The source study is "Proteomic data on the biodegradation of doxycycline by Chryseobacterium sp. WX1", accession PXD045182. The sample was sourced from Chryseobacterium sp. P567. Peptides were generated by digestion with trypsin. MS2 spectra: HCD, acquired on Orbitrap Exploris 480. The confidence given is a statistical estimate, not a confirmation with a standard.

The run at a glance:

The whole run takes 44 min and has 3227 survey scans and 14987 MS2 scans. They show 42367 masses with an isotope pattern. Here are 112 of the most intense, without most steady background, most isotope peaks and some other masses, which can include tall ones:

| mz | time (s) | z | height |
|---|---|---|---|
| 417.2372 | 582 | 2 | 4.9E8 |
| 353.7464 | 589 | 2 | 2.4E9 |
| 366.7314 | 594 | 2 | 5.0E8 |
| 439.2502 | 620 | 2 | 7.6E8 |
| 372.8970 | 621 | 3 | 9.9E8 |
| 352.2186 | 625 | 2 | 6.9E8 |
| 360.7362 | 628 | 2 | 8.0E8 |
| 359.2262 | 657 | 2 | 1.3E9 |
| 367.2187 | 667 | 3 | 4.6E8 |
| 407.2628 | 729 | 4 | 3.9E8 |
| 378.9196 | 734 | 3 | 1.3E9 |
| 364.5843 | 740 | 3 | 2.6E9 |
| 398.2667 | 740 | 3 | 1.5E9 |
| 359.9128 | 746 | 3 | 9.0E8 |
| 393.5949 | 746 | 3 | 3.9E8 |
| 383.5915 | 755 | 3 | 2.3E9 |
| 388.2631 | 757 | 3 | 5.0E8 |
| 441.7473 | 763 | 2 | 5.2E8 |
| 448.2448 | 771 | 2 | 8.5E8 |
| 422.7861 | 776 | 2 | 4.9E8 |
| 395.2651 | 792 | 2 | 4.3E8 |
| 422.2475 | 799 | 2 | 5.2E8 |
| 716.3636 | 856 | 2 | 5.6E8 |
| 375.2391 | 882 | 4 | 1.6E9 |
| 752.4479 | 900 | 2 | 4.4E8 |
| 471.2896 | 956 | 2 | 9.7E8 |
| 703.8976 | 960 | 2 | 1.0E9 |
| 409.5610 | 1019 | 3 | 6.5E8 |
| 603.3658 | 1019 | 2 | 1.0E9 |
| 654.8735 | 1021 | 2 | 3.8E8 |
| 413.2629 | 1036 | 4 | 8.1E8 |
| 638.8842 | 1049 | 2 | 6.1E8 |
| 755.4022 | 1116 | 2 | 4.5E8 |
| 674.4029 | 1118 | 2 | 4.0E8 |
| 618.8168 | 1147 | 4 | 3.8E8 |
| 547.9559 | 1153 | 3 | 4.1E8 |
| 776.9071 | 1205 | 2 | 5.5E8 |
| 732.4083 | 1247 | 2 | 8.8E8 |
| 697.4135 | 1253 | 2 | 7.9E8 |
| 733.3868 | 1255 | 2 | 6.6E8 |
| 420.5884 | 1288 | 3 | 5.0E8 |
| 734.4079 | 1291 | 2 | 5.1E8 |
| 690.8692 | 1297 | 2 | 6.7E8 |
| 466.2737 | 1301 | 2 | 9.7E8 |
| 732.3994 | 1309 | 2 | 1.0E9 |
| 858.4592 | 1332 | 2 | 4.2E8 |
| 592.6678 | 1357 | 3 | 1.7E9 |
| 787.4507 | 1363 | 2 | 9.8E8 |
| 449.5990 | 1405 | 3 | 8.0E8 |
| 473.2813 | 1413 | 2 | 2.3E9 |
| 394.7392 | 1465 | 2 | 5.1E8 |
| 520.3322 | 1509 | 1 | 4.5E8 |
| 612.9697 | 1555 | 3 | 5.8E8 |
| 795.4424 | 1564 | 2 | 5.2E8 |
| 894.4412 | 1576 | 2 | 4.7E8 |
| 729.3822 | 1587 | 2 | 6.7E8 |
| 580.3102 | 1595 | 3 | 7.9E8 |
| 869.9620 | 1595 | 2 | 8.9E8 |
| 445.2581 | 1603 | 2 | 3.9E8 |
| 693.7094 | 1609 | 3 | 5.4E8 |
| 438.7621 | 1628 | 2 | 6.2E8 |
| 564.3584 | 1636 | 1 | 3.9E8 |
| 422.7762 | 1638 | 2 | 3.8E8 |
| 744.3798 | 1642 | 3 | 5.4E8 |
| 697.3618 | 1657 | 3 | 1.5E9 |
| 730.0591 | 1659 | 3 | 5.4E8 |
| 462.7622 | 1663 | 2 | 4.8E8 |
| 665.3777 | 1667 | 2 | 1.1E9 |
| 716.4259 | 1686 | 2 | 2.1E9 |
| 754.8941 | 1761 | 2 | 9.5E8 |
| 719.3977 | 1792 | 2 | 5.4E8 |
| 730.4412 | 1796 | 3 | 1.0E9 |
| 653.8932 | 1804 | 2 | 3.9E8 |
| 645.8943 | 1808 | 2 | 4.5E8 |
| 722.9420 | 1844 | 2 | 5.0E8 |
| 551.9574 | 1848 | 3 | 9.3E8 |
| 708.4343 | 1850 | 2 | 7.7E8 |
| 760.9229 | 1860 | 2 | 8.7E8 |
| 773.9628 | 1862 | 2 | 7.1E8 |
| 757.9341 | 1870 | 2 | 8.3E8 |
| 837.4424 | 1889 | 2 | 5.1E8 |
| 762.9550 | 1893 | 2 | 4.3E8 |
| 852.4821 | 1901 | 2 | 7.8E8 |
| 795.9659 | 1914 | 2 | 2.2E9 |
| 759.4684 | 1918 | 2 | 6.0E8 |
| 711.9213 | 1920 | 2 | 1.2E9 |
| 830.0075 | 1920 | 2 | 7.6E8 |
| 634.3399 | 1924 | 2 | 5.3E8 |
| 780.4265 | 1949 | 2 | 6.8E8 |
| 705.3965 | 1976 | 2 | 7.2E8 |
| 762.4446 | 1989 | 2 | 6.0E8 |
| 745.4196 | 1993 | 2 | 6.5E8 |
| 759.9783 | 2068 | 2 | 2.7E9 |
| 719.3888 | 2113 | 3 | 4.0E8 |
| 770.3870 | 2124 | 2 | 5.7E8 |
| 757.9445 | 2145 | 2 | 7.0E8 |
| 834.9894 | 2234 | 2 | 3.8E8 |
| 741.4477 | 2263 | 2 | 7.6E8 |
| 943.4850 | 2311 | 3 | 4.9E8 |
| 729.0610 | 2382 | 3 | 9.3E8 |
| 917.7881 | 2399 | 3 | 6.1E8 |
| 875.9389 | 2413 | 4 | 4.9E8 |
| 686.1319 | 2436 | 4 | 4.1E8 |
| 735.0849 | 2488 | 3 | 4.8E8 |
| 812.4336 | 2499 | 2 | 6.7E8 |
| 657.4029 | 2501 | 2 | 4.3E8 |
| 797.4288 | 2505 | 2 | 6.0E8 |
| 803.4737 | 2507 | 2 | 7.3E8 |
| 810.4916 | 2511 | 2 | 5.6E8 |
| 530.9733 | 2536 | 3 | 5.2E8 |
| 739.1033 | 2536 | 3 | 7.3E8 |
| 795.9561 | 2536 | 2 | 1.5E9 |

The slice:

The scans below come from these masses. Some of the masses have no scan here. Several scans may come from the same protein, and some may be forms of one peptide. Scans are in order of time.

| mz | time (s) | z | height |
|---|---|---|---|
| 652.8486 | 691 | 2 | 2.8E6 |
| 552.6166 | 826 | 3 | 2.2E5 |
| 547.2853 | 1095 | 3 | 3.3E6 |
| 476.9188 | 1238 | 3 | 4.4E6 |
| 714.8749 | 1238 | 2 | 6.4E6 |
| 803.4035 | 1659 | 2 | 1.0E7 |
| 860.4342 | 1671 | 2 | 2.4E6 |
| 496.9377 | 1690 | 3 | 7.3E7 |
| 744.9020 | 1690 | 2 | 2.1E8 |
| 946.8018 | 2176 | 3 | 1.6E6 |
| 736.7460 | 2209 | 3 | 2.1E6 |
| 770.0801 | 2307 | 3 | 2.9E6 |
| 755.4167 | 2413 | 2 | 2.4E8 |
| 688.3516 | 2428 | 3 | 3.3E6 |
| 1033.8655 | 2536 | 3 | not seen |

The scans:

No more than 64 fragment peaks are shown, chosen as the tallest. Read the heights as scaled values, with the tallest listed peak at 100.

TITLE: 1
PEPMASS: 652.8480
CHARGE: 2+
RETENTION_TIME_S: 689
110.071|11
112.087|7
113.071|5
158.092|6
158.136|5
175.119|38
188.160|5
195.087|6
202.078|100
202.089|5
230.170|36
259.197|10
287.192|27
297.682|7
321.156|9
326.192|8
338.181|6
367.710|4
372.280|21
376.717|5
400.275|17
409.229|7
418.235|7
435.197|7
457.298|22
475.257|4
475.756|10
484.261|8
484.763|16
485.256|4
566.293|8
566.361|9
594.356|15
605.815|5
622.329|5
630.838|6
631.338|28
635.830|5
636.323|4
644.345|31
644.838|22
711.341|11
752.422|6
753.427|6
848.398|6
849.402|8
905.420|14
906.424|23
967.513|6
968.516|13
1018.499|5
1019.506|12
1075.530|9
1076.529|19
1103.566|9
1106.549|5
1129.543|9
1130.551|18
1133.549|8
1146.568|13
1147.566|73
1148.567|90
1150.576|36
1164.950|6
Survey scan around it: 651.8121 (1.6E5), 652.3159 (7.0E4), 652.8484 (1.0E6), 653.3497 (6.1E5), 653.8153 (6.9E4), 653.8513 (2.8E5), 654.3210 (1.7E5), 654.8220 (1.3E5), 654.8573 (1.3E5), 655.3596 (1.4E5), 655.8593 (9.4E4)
Peak annotations:
imm(H) 110.071
imm(R-NH3) 112.087
y1-NH3 158.092
y1 175.119
cleaved tag 230.170
a1 259.197
b1 287.192
y2-NH3 321.156
b5 2+ 326.192
y2 338.181
b6-H2O 2+ 367.710
a2 372.280
b6 2+ 376.717
b2 400.275
b7-H2O 2+ 418.235
y3-NH3 435.197
b3 457.298
b8-H2O 2+ 475.257
b8 2+ 484.261
a4 566.361
b4 594.356
y6 711.341
b6 752.422
y7 848.398
y8 905.420
b8 967.513
y9 1018.499
Likeliest peptide: [+229.1629]-GIGHGTTNYR (99%)
From: Leucine--tRNA ligase (leuS, A0A411DI35, Chryseobacterium indologenes)

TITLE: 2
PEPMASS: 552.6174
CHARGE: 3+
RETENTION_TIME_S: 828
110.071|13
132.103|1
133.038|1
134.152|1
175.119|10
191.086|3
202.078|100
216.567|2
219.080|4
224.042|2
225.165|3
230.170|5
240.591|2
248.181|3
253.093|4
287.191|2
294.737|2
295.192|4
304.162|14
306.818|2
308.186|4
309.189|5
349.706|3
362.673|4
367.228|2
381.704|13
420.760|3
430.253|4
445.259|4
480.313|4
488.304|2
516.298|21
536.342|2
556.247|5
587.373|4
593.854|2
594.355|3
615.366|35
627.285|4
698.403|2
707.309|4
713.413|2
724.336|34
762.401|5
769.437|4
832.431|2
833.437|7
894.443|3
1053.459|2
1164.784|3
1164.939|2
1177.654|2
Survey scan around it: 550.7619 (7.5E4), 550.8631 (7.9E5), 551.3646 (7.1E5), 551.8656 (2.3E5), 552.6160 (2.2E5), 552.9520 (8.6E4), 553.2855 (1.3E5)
Peak annotations:
imm(H) 110.071
y1 175.119
int(M[+15.9949]A-CO) 191.086
int(M[+15.9949]A) 219.080
cleaved tag 230.170
int(HD) 253.093
b1 287.191
y2 304.162
y6 2+ 362.673
b3 445.259
a4 488.304
b4 516.298
y4 556.247
a5 587.373
b5 615.366
y5 627.285
b6-CH4SO 698.403
y6-NH3 707.309
y6 724.336
b6 762.401
b7-CH4SO 769.437
b7 833.437
y8 894.443
Likeliest peptide: [+229.1629]-GTGAVM[+15.9949]AVPAHDER (99%)
From: Leucine--tRNA ligase (leuS, A0A411DI35, Chryseobacterium indologenes)

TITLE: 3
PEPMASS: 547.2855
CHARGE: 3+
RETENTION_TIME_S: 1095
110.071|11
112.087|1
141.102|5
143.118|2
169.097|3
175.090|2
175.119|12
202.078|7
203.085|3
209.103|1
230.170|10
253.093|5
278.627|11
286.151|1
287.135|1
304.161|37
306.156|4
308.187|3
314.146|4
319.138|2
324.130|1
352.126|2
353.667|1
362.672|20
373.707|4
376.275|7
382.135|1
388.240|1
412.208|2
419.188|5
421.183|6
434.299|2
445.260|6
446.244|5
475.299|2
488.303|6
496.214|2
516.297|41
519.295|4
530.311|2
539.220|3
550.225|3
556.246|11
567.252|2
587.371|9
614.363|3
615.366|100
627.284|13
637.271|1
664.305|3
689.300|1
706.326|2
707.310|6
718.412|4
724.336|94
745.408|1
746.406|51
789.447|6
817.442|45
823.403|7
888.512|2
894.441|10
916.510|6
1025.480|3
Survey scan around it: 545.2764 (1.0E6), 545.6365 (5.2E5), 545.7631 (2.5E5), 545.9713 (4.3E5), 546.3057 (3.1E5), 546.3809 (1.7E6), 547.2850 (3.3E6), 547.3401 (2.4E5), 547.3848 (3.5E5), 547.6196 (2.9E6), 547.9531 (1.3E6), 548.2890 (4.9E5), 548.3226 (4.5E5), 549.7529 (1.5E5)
Compared with scan 2, the neutral mass is about 16.00 Da lighter. The peaks in common include that scan's b5, y1, y2, y4, y5, y6, y6 2+ and y8. Shifted by that mass: scan 2's b6 to 746.406, b7 to 817.442.
Peak annotations:
imm(H) 110.071
imm(R-NH3) 112.087
int(PA-CO) 141.102
int(PA) 169.097
int(MA-CO) 175.090
y1 175.119
int(MA) 203.085
int(AH) 209.103
cleaved tag 230.170
int(HD) 253.093
y4 2+ 278.627
y2-H2O 286.151
y2-NH3 287.135
y2 304.161
int(PAH) 306.156
y5 2+ 314.146
int(AHD) 324.130
y6-H2O 2+ 353.667
y6 2+ 362.672
int(HDE) 382.135
b2 388.240
y7 2+ 412.208
y3 419.188
int(PAHD) 421.183
b3 445.260
a4 488.303
b4 516.297
y4-NH3 539.220
int(PAHDE) 550.225
y4 556.246
a5 587.371
b5 615.366
y5 627.284
y6-H2O 706.326
y6-NH3 707.310
a6 718.412
y6 724.336
b6 746.406
a7 789.447
b7 817.442
y7 823.403
a8 888.512
y8 894.441
b8 916.510
y9 1025.480
Likeliest peptide: [+229.1629]-GTGAVMAVPAHDER (99%)
From: Leucine--tRNA ligase (leuS, A0A411DI35, Chryseobacterium indologenes)

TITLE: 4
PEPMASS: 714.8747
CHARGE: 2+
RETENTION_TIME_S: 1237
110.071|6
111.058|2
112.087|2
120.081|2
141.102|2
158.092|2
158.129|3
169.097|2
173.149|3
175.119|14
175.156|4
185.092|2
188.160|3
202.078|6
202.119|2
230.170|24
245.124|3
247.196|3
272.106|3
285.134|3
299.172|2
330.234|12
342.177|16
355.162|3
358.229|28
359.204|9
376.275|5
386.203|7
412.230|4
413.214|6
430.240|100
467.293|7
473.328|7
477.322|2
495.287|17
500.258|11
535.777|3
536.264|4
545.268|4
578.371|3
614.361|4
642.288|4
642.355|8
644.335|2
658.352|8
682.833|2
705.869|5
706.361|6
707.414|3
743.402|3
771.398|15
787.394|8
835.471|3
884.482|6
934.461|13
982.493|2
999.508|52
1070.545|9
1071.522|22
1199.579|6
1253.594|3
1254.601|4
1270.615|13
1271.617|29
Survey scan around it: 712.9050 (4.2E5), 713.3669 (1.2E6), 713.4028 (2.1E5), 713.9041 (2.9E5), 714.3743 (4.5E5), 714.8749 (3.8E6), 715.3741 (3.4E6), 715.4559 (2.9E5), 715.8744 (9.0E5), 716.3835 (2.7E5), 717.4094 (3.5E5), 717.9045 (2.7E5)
Peak annotations:
imm(H) 110.071
imm(R-NH3) 112.087
imm(F) 120.081
int(AP-CO) 141.102
y1-NH3 158.092
int(AP) 169.097
y1 175.119
int(PS) 185.092
cleaved tag 230.170
y2-NH3 245.124
int(HF) 285.134
a1 330.234
y3-NH3 342.177
b1 358.229
y3 359.204
y4-H2O 412.230
y4-NH3 413.214
y4 430.240
a2 467.293
b2 495.287
b6 2+ 500.258
b7 2+ 535.777
y9 2+ 536.264
y5 545.268
a3 614.361
b3 642.355
y6 658.352
prec-H2O 2+ 705.869
prec-NH3 2+ 706.361
a4 743.402
b4 771.398
y7 787.394
b5 884.482
y8 934.461
b6 999.508
b7 1070.545
y9 1071.522
Likeliest peptide: [+229.1629]-QHFELDAPSR (99%)
From: Uncharacterized protein (EU348_07125, A0A411DKT2, Chryseobacterium indologenes)

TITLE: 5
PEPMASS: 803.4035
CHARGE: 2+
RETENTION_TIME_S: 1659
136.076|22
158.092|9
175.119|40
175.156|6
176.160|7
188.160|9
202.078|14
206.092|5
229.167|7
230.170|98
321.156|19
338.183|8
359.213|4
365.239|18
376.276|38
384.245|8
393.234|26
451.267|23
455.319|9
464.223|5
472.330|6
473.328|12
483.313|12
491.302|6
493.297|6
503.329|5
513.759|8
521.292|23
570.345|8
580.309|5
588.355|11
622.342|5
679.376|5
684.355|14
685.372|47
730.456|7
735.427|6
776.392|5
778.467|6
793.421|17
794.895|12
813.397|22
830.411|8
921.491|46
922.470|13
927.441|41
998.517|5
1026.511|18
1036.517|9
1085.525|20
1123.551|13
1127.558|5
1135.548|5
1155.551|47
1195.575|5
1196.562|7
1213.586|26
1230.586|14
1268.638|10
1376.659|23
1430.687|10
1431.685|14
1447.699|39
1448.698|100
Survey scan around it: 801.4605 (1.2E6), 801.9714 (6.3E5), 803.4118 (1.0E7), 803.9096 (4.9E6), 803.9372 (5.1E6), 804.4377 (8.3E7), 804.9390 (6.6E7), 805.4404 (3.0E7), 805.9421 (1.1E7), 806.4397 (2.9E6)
Peak annotations:
imm(Y) 136.076
y1-NH3 158.092
y1 175.119
cleaved tag 230.170
y2-NH3 321.156
y2 338.183
a1 365.239
b1 393.234
y3 451.267
a2 493.297
b2 521.292
y4 580.309
y5 679.376
b3 684.355
y6-NH3 776.392
y6 793.421
prec-NH3 2+ 794.895
b4 813.397
y7 922.470
b5 927.441
a6 998.517
b6 1026.511
y8 1085.525
a7 1127.558
b7 1155.551
y9-H2O 1195.575
y9-NH3 1196.562
y9 1213.586
b8 1268.638
Likeliest peptide: [+229.1629]-YQYENVEIYR (90%)
From: a variant or close relative of Acyl transferase (EU348_05650, A0A411DK05, Chryseobacterium indologenes)

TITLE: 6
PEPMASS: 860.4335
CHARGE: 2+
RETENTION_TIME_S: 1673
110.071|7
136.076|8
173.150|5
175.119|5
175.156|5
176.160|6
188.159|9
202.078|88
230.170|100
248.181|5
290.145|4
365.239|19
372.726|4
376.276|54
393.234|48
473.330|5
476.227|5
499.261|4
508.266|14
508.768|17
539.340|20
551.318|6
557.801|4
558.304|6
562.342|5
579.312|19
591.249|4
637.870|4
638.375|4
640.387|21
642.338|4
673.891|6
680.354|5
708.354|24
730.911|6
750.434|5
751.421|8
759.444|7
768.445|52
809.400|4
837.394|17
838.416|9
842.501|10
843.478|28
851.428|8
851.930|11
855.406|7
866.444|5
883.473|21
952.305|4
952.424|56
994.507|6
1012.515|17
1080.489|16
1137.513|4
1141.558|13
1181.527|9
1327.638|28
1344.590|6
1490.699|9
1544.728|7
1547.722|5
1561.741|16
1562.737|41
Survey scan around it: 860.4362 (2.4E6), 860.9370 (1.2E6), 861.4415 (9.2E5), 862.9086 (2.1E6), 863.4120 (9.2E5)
Peak annotations:
imm(Y) 136.076
cleaved tag 230.170
a1 365.239
y1 376.276
b1 393.234
y2 539.340
a2 551.318
b2 579.312
y3 640.387
a3 680.354
b3 708.354
y4-H2O 750.434
y4-NH3 751.421
y4 768.445
a4 809.400
b4 837.394
prec-H2O 2+ 851.428
prec-NH3 2+ 851.930
y5-NH3 866.444
y5 883.473
b5 952.424
y6-H2O 994.507
y6 1012.515
b6 1080.489
y7 1141.558
b7 1181.527
y8 1327.638
b8 1344.590
Likeliest peptide: [+229.1629]-YWEEN[+0.9840]QTYK[+229.1629] (99%)
From: Leucine--tRNA ligase (leuS, A0A411DI35, Chryseobacterium indologenes)

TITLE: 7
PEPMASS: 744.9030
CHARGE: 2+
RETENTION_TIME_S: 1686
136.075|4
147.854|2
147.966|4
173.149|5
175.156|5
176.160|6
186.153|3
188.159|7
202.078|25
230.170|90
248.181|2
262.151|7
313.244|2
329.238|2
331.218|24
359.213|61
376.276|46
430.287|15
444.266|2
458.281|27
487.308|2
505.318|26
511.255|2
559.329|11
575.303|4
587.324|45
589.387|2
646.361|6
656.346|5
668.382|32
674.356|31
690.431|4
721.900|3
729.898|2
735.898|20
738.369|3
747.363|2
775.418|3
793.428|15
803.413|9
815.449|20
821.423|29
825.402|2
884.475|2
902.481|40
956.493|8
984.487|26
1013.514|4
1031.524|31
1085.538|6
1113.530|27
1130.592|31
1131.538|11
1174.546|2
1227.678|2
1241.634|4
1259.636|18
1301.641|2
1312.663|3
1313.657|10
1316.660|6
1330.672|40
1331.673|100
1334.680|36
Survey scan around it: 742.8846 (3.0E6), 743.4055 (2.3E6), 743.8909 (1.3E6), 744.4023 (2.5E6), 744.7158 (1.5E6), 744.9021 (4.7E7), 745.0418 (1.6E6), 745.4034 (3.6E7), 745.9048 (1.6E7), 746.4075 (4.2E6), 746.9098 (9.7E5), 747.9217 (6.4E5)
Peak annotations:
imm(Y) 136.075
cleaved tag 230.170
a1 331.218
b1 359.213
y1 376.276
a2 430.287
b2 458.281
y2-H2O 487.308
y2 505.318
a3 559.329
b3 587.324
a4 646.361
b4-H2O 656.346
y3 668.382
b4 674.356
prec-H2O 2+ 735.898
a5 793.428
b5-H2O 803.413
y4 815.449
b5 821.423
y5-H2O 884.475
y5 902.481
a6 956.493
b6 984.487
y6-H2O 1013.514
y6 1031.524
a7 1085.538
b7 1113.530
y7 1130.592
Likeliest peptide: [+229.1629]-EVESFYEK[+229.1629] (99%)
From: Phosphoribosyl-ATP pyrophosphohydrolase (EU348_10940, A0A411DN02, Chryseobacterium indologenes)

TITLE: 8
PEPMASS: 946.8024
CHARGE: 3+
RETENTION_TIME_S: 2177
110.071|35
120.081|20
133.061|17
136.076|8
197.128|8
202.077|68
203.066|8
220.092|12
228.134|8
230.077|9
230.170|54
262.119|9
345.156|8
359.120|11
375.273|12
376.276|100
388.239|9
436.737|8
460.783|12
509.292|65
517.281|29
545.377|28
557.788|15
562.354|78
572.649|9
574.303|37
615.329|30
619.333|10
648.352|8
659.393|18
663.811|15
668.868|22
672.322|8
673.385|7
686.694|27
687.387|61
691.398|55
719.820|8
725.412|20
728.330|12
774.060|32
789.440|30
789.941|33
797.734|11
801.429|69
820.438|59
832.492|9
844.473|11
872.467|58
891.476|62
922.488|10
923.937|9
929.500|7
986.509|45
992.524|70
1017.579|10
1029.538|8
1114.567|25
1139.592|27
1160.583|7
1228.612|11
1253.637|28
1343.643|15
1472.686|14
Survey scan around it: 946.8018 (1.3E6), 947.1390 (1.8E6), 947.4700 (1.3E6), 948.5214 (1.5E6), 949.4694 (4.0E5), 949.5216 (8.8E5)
Peak annotations:
imm(F) 120.081
int(LN) 228.134
int(ND) 230.077
cleaved tag 230.170
int(NF) 262.119
int(NDE) 359.120
y1 376.276
b2 388.239
b3 517.281
y2 562.354
b4 574.303
a5 659.393
y3-H2O 673.385
b5 687.387
y3 691.398
b6 801.429
y4 820.438
a7 844.473
b7 872.467
y5 891.476
b8 986.509
y6 992.524
b9 1114.567
y7 1139.592
b10 1228.612
y8 1253.637
b11 1343.643
b12 1472.686
Likeliest peptide: [+229.1629]-GTEGLNANQNDELNFTAEEWK[+229.1629] (99%)
From: a variant or close relative of Leucine--tRNA ligase (leuS, A0A411DI35, Chryseobacterium indologenes)

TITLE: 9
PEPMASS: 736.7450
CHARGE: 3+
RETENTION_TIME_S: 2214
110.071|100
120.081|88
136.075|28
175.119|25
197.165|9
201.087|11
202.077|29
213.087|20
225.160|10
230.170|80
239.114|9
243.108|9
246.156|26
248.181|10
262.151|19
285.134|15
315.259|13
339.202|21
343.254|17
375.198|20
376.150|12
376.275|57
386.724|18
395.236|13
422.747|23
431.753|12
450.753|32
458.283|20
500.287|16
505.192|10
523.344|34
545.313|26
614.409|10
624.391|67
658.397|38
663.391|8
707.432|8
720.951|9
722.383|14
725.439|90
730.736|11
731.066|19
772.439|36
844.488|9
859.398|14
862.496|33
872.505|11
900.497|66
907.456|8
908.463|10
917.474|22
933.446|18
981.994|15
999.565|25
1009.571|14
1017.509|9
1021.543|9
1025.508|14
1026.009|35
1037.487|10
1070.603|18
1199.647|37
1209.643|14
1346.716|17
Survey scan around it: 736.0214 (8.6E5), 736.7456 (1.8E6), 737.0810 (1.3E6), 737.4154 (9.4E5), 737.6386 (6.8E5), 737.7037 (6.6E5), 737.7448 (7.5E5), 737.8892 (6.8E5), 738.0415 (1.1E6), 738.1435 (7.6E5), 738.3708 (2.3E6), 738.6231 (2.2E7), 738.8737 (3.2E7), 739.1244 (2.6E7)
Peak annotations:
imm(H) 110.071
imm(F) 120.081
int(AE) 201.087
cleaved tag 230.170
int(HT) 239.114
int(NQ) 243.108
int(FH) 285.134
a1 315.259
b1 343.254
y1 376.275
y5-H2O 2+ 422.747
y5 2+ 431.753
b2 458.283
y2 523.344
b3 545.313
y3 624.391
b4 658.397
y4-H2O 707.432
y4 725.439
prec-H2O 3+ 730.736
prec-NH3 3+ 731.066
b5 772.439
y5-H2O 844.488
y5 862.496
a6 872.505
b6 900.497
b14-NH3 2+ 908.463
b7 999.565
y6 1009.571
b8 1070.603
b9 1199.647
y8 1209.643
b10 1346.716
Likeliest peptide: [+229.1629]-IDSLNQVAEFHTTFK[+229.1629] (90%)
From: Phosphoribosyl-ATP pyrophosphohydrolase (EU348_10940, A0A411DN02, Chryseobacterium indologenes)

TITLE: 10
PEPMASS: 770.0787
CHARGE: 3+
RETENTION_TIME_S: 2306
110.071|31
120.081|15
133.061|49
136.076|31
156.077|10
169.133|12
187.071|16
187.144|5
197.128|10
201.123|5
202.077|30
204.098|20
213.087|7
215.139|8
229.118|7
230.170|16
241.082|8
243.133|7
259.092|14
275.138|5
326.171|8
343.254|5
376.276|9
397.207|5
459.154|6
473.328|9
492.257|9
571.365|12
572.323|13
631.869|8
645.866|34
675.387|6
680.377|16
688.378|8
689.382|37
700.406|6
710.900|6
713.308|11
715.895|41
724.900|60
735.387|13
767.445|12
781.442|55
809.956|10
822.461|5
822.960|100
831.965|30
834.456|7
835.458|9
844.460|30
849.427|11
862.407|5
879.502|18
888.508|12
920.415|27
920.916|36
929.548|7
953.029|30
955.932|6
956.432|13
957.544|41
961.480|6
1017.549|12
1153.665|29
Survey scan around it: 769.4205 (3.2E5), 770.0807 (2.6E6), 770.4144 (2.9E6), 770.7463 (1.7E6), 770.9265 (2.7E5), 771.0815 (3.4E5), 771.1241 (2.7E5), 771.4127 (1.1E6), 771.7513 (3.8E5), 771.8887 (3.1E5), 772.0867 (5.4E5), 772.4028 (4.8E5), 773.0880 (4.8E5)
Peak annotations:
imm(H) 110.071
y1 133.061
int(PV-CO) 169.133
y2-NH3 187.071
int(IT-CO) 187.144
int(PV) 197.128
int(ID-CO) 201.123
y2 204.098
int(IT) 215.139
int(ID) 229.118
cleaved tag 230.170
int(EE-H2O) 241.082
int(LE) 243.133
int(EE) 259.092
y3 275.138
b1 343.254
int(PVHSA) 492.257
b3 571.365
b10 2+ 645.866
b11-H2O 2+ 680.377
b11 2+ 689.382
b4 700.406
b12-H2O 2+ 715.895
b12 2+ 724.900
b13 2+ 781.442
b14-H2O 2+ 822.960
b14 2+ 831.965
b6 844.460
b15-H2O 2+ 879.502
b15 2+ 888.508
a7 929.548
b16 2+ 953.029
b7 957.544
b17 2+ 1017.549
b9 1153.665
Likeliest peptide: [+229.1629]-LIDESGLPVHSAITLEEAAN (99%)
From: Succinate--CoA ligase [ADP-forming] subunit beta (sucC, A0A411DKH7, Chryseobacterium indologenes)

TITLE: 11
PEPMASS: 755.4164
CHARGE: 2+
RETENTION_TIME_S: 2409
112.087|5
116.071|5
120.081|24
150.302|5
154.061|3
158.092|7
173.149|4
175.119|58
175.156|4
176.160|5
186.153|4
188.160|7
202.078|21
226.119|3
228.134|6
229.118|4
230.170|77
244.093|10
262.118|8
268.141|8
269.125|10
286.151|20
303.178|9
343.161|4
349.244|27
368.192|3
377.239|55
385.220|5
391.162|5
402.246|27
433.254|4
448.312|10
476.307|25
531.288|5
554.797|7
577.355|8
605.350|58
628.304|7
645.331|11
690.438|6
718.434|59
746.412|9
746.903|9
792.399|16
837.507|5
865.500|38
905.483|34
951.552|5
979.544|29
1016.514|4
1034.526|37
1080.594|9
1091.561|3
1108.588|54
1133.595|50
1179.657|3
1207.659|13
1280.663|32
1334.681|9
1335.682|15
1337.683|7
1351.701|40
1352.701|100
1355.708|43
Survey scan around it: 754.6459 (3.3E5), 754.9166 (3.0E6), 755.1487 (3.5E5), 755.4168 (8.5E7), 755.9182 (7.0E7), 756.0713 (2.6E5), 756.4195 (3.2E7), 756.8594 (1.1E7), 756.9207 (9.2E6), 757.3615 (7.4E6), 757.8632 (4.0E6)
Peak annotations:
imm(R-NH3) 112.087
imm(F) 120.081
y1-NH3 158.092
y1 175.119
int(VQ) 228.134
int(VE) 229.118
cleaved tag 230.170
int(NE) 244.093
int(FN) 262.118
y2-NH3 286.151
y2 303.178
int(NEV) 343.161
a1 349.244
b1 377.239
y3-NH3 385.220
int(FNE) 391.162
y3 402.246
a2 448.312
b2 476.307
y4 531.288
a3 577.355
b3 605.350
y5-NH3 628.304
y5 645.331
a4 690.438
b4 718.434
prec-H2O 2+ 746.412
prec-NH3 2+ 746.903
y6 792.399
a5 837.507
b5 865.500
y7 905.483
a6 951.552
b6 979.544
y8-H2O 1016.514
y8 1034.526
a7 1080.594
b7-NH3 1091.561
b7 1108.588
y9 1133.595
a8 1179.657
b8 1207.659
Likeliest peptide: [+229.1629]-FVELFNEVQR (99%)
From: Phosphoribosyl-ATP pyrophosphohydrolase (EU348_10940, A0A411DN02, Chryseobacterium indologenes)

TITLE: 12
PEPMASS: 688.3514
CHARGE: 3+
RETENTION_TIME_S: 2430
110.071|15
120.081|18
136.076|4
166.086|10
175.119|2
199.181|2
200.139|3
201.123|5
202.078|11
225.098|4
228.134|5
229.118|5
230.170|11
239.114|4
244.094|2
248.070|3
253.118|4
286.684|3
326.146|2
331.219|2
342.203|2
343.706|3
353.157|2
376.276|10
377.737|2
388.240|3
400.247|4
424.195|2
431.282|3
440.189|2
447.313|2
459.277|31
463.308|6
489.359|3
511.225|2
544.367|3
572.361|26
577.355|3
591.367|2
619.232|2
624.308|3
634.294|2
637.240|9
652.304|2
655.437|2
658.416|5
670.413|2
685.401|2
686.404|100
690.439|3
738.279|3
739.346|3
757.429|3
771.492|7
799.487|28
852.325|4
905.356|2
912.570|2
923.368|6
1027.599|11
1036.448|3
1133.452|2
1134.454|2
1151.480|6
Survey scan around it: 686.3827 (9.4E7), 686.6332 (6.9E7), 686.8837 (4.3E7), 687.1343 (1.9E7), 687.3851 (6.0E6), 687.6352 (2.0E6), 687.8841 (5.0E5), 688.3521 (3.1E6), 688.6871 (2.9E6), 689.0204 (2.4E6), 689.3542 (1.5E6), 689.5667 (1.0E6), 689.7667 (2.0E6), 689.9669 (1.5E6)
Peak annotations:
imm(H) 110.071
imm(F) 120.081
y1 166.086
int(IN-CO) 200.139
int(ID-CO) 201.123
int(HS) 225.098
int(IN) 228.134
int(ID) 229.118
cleaved tag 230.170
int(TH) 239.114
int(SC[+57.0215]) 248.070
y2 253.118
int(THS) 326.146
b1 331.219
int(IID) 342.203
int(NTH) 353.157
b2 388.240
int(ANTH) 424.195
a3 431.282
int(NTHS) 440.189
b3 459.277
a4 544.367
b4 572.361
y5-H2O 619.232
y5 637.240
b5 686.404
a6 771.492
b6 799.487
y7 852.325
y8-H2O 905.356
b7 912.570
y8 923.368
b8 1027.599
y9 1036.448
y10-NH3 1134.454
y10 1151.480
Likeliest peptide: [+229.1629]-TGAINIIDLANTHSC[+57.0215]SF (99%)
From: Acyl transferase (EU348_05650, A0A411DK05, Chryseobacterium indologenes)

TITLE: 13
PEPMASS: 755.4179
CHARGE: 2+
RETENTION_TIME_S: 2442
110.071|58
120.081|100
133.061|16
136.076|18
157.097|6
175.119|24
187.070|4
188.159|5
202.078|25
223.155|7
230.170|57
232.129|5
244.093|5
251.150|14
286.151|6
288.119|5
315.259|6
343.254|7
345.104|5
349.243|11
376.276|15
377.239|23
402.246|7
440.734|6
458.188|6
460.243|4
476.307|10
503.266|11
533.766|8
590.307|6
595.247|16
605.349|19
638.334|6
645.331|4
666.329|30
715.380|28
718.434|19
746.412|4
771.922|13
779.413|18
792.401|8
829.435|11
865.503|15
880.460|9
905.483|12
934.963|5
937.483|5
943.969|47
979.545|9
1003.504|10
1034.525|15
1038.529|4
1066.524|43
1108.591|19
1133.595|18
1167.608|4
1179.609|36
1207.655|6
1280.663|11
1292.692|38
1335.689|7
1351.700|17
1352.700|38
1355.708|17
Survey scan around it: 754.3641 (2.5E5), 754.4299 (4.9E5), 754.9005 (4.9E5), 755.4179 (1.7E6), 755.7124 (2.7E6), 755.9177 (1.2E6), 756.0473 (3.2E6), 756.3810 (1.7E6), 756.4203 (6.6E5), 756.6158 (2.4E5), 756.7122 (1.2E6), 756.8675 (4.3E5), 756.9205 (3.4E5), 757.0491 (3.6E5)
Same precursor as scan 11. Shared peaks include that scan's b8, y1, y3, y5, y6, y7, y8 and y9.
Peak annotations:
imm(F) 120.081
y1 175.119
cleaved tag 230.170
y2-NH3 286.151
a1 349.243
b1 377.239
y3 402.246
b2 476.307
b3 605.349
y5 645.331
b4 718.434
prec-H2O 2+ 746.412
y6 792.401
b5 865.503
y7 905.483
b6 979.545
y8 1034.525
b7 1108.591
y9 1133.595
b8 1207.655
Likeliest peptide: [+229.1629]-FVELFNEVQR (99%)
From: Phosphoribosyl-ATP pyrophosphohydrolase (EU348_10940, A0A411DN02, Chryseobacterium indologenes)

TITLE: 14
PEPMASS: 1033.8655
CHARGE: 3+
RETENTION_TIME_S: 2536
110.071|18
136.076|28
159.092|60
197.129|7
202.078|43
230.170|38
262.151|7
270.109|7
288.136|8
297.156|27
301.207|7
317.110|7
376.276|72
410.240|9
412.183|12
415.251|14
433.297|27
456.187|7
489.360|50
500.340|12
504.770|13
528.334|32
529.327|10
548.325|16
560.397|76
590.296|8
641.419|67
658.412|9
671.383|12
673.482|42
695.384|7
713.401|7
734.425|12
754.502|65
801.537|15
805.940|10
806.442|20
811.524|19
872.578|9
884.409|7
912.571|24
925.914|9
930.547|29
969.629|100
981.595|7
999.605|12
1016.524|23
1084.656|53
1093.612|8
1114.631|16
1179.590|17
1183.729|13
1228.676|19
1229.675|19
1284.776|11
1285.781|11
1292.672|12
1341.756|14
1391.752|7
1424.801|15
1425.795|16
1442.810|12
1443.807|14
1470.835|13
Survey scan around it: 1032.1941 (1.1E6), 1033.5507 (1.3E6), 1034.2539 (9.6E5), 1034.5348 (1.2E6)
Peak annotations:
imm(Y) 136.076
cleaved tag 230.170
y1 376.276
y2 433.297
y3 548.325
b4 658.412
y5 734.425
y7 930.547
b7 1016.524
y8 1093.612
b8 1179.590
b9 1292.672
b10 1391.752
Likeliest peptide: [+229.1629]-FPALNEDYLVEDEIEYPVSVN[+0.9840]GK[+229.1629] (99%)
From: Leucine--tRNA ligase (leuS, A0A411DI35, Chryseobacterium indologenes)

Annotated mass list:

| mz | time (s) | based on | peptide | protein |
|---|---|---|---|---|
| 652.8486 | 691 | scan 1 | [+229.1629]-GIGHGTTNYR | leuS |
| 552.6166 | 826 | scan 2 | [+229.1629]-GTGAVM[+15.9949]AVPAHDER | leuS |
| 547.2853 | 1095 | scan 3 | [+229.1629]-GTGAVMAVPAHDER | leuS |
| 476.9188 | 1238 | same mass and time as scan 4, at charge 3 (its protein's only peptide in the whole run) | [+229.1629]-QHFELDAPSR | Uncharacterized protein (A0A411DKT2) (rests on one peptide) |
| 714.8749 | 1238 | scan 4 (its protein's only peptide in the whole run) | [+229.1629]-QHFELDAPSR | Uncharacterized protein (A0A411DKT2) (rests on one peptide) |
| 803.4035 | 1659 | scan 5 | [+229.1629]-YQYENVEIYR | a variant or close relative of Acyl transferase (A0A411DK05) |
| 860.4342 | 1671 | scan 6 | [+229.1629]-YWEEN[+0.9840]QTYK[+229.1629] | leuS |
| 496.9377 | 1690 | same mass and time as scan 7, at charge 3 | [+229.1629]-EVESFYEK[+229.1629] | Phosphoribosyl-ATP pyrophosphohydrolase (A0A411DN02) |
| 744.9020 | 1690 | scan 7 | [+229.1629]-EVESFYEK[+229.1629] | Phosphoribosyl-ATP pyrophosphohydrolase (A0A411DN02) |
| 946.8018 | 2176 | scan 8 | [+229.1629]-GTEGLNANQNDELNFTAEEWK[+229.1629] | a variant or close relative of leuS |
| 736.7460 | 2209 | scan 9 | [+229.1629]-IDSLNQVAEFHTTFK[+229.1629] | Phosphoribosyl-ATP pyrophosphohydrolase (A0A411DN02) |
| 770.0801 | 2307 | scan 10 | [+229.1629]-LIDESGLPVHSAITLEEAAN | sucC |
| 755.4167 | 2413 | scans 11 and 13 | [+229.1629]-FVELFNEVQR | Phosphoribosyl-ATP pyrophosphohydrolase (A0A411DN02) |
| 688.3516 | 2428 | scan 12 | [+229.1629]-TGAINIIDLANTHSC[+57.0215]SF | Acyl transferase (A0A411DK05) |
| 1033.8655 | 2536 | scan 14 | [+229.1629]-FPALNEDYLVEDEIEYPVSVN[+0.9840]GK[+229.1629] | leuS |

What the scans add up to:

- Scans 1, 2, 3, 6, 8 and 14: 5 peptides of Leucine--tRNA ligase (leuS, A0A411DI35, Chryseobacterium indologenes) or of its close relatives.
- Scans 5 and 12: 2 peptides of Acyl transferase (EU348_05650, A0A411DK05, Chryseobacterium indologenes) or of its close relatives.
- Scans 7, 9, 11 and 13: 3 peptides of Phosphoribosyl-ATP pyrophosphohydrolase (EU348_10940, A0A411DN02, Chryseobacterium indologenes). These scans cover residues 4-18, 83-92 and 116-123 of its 155 residues.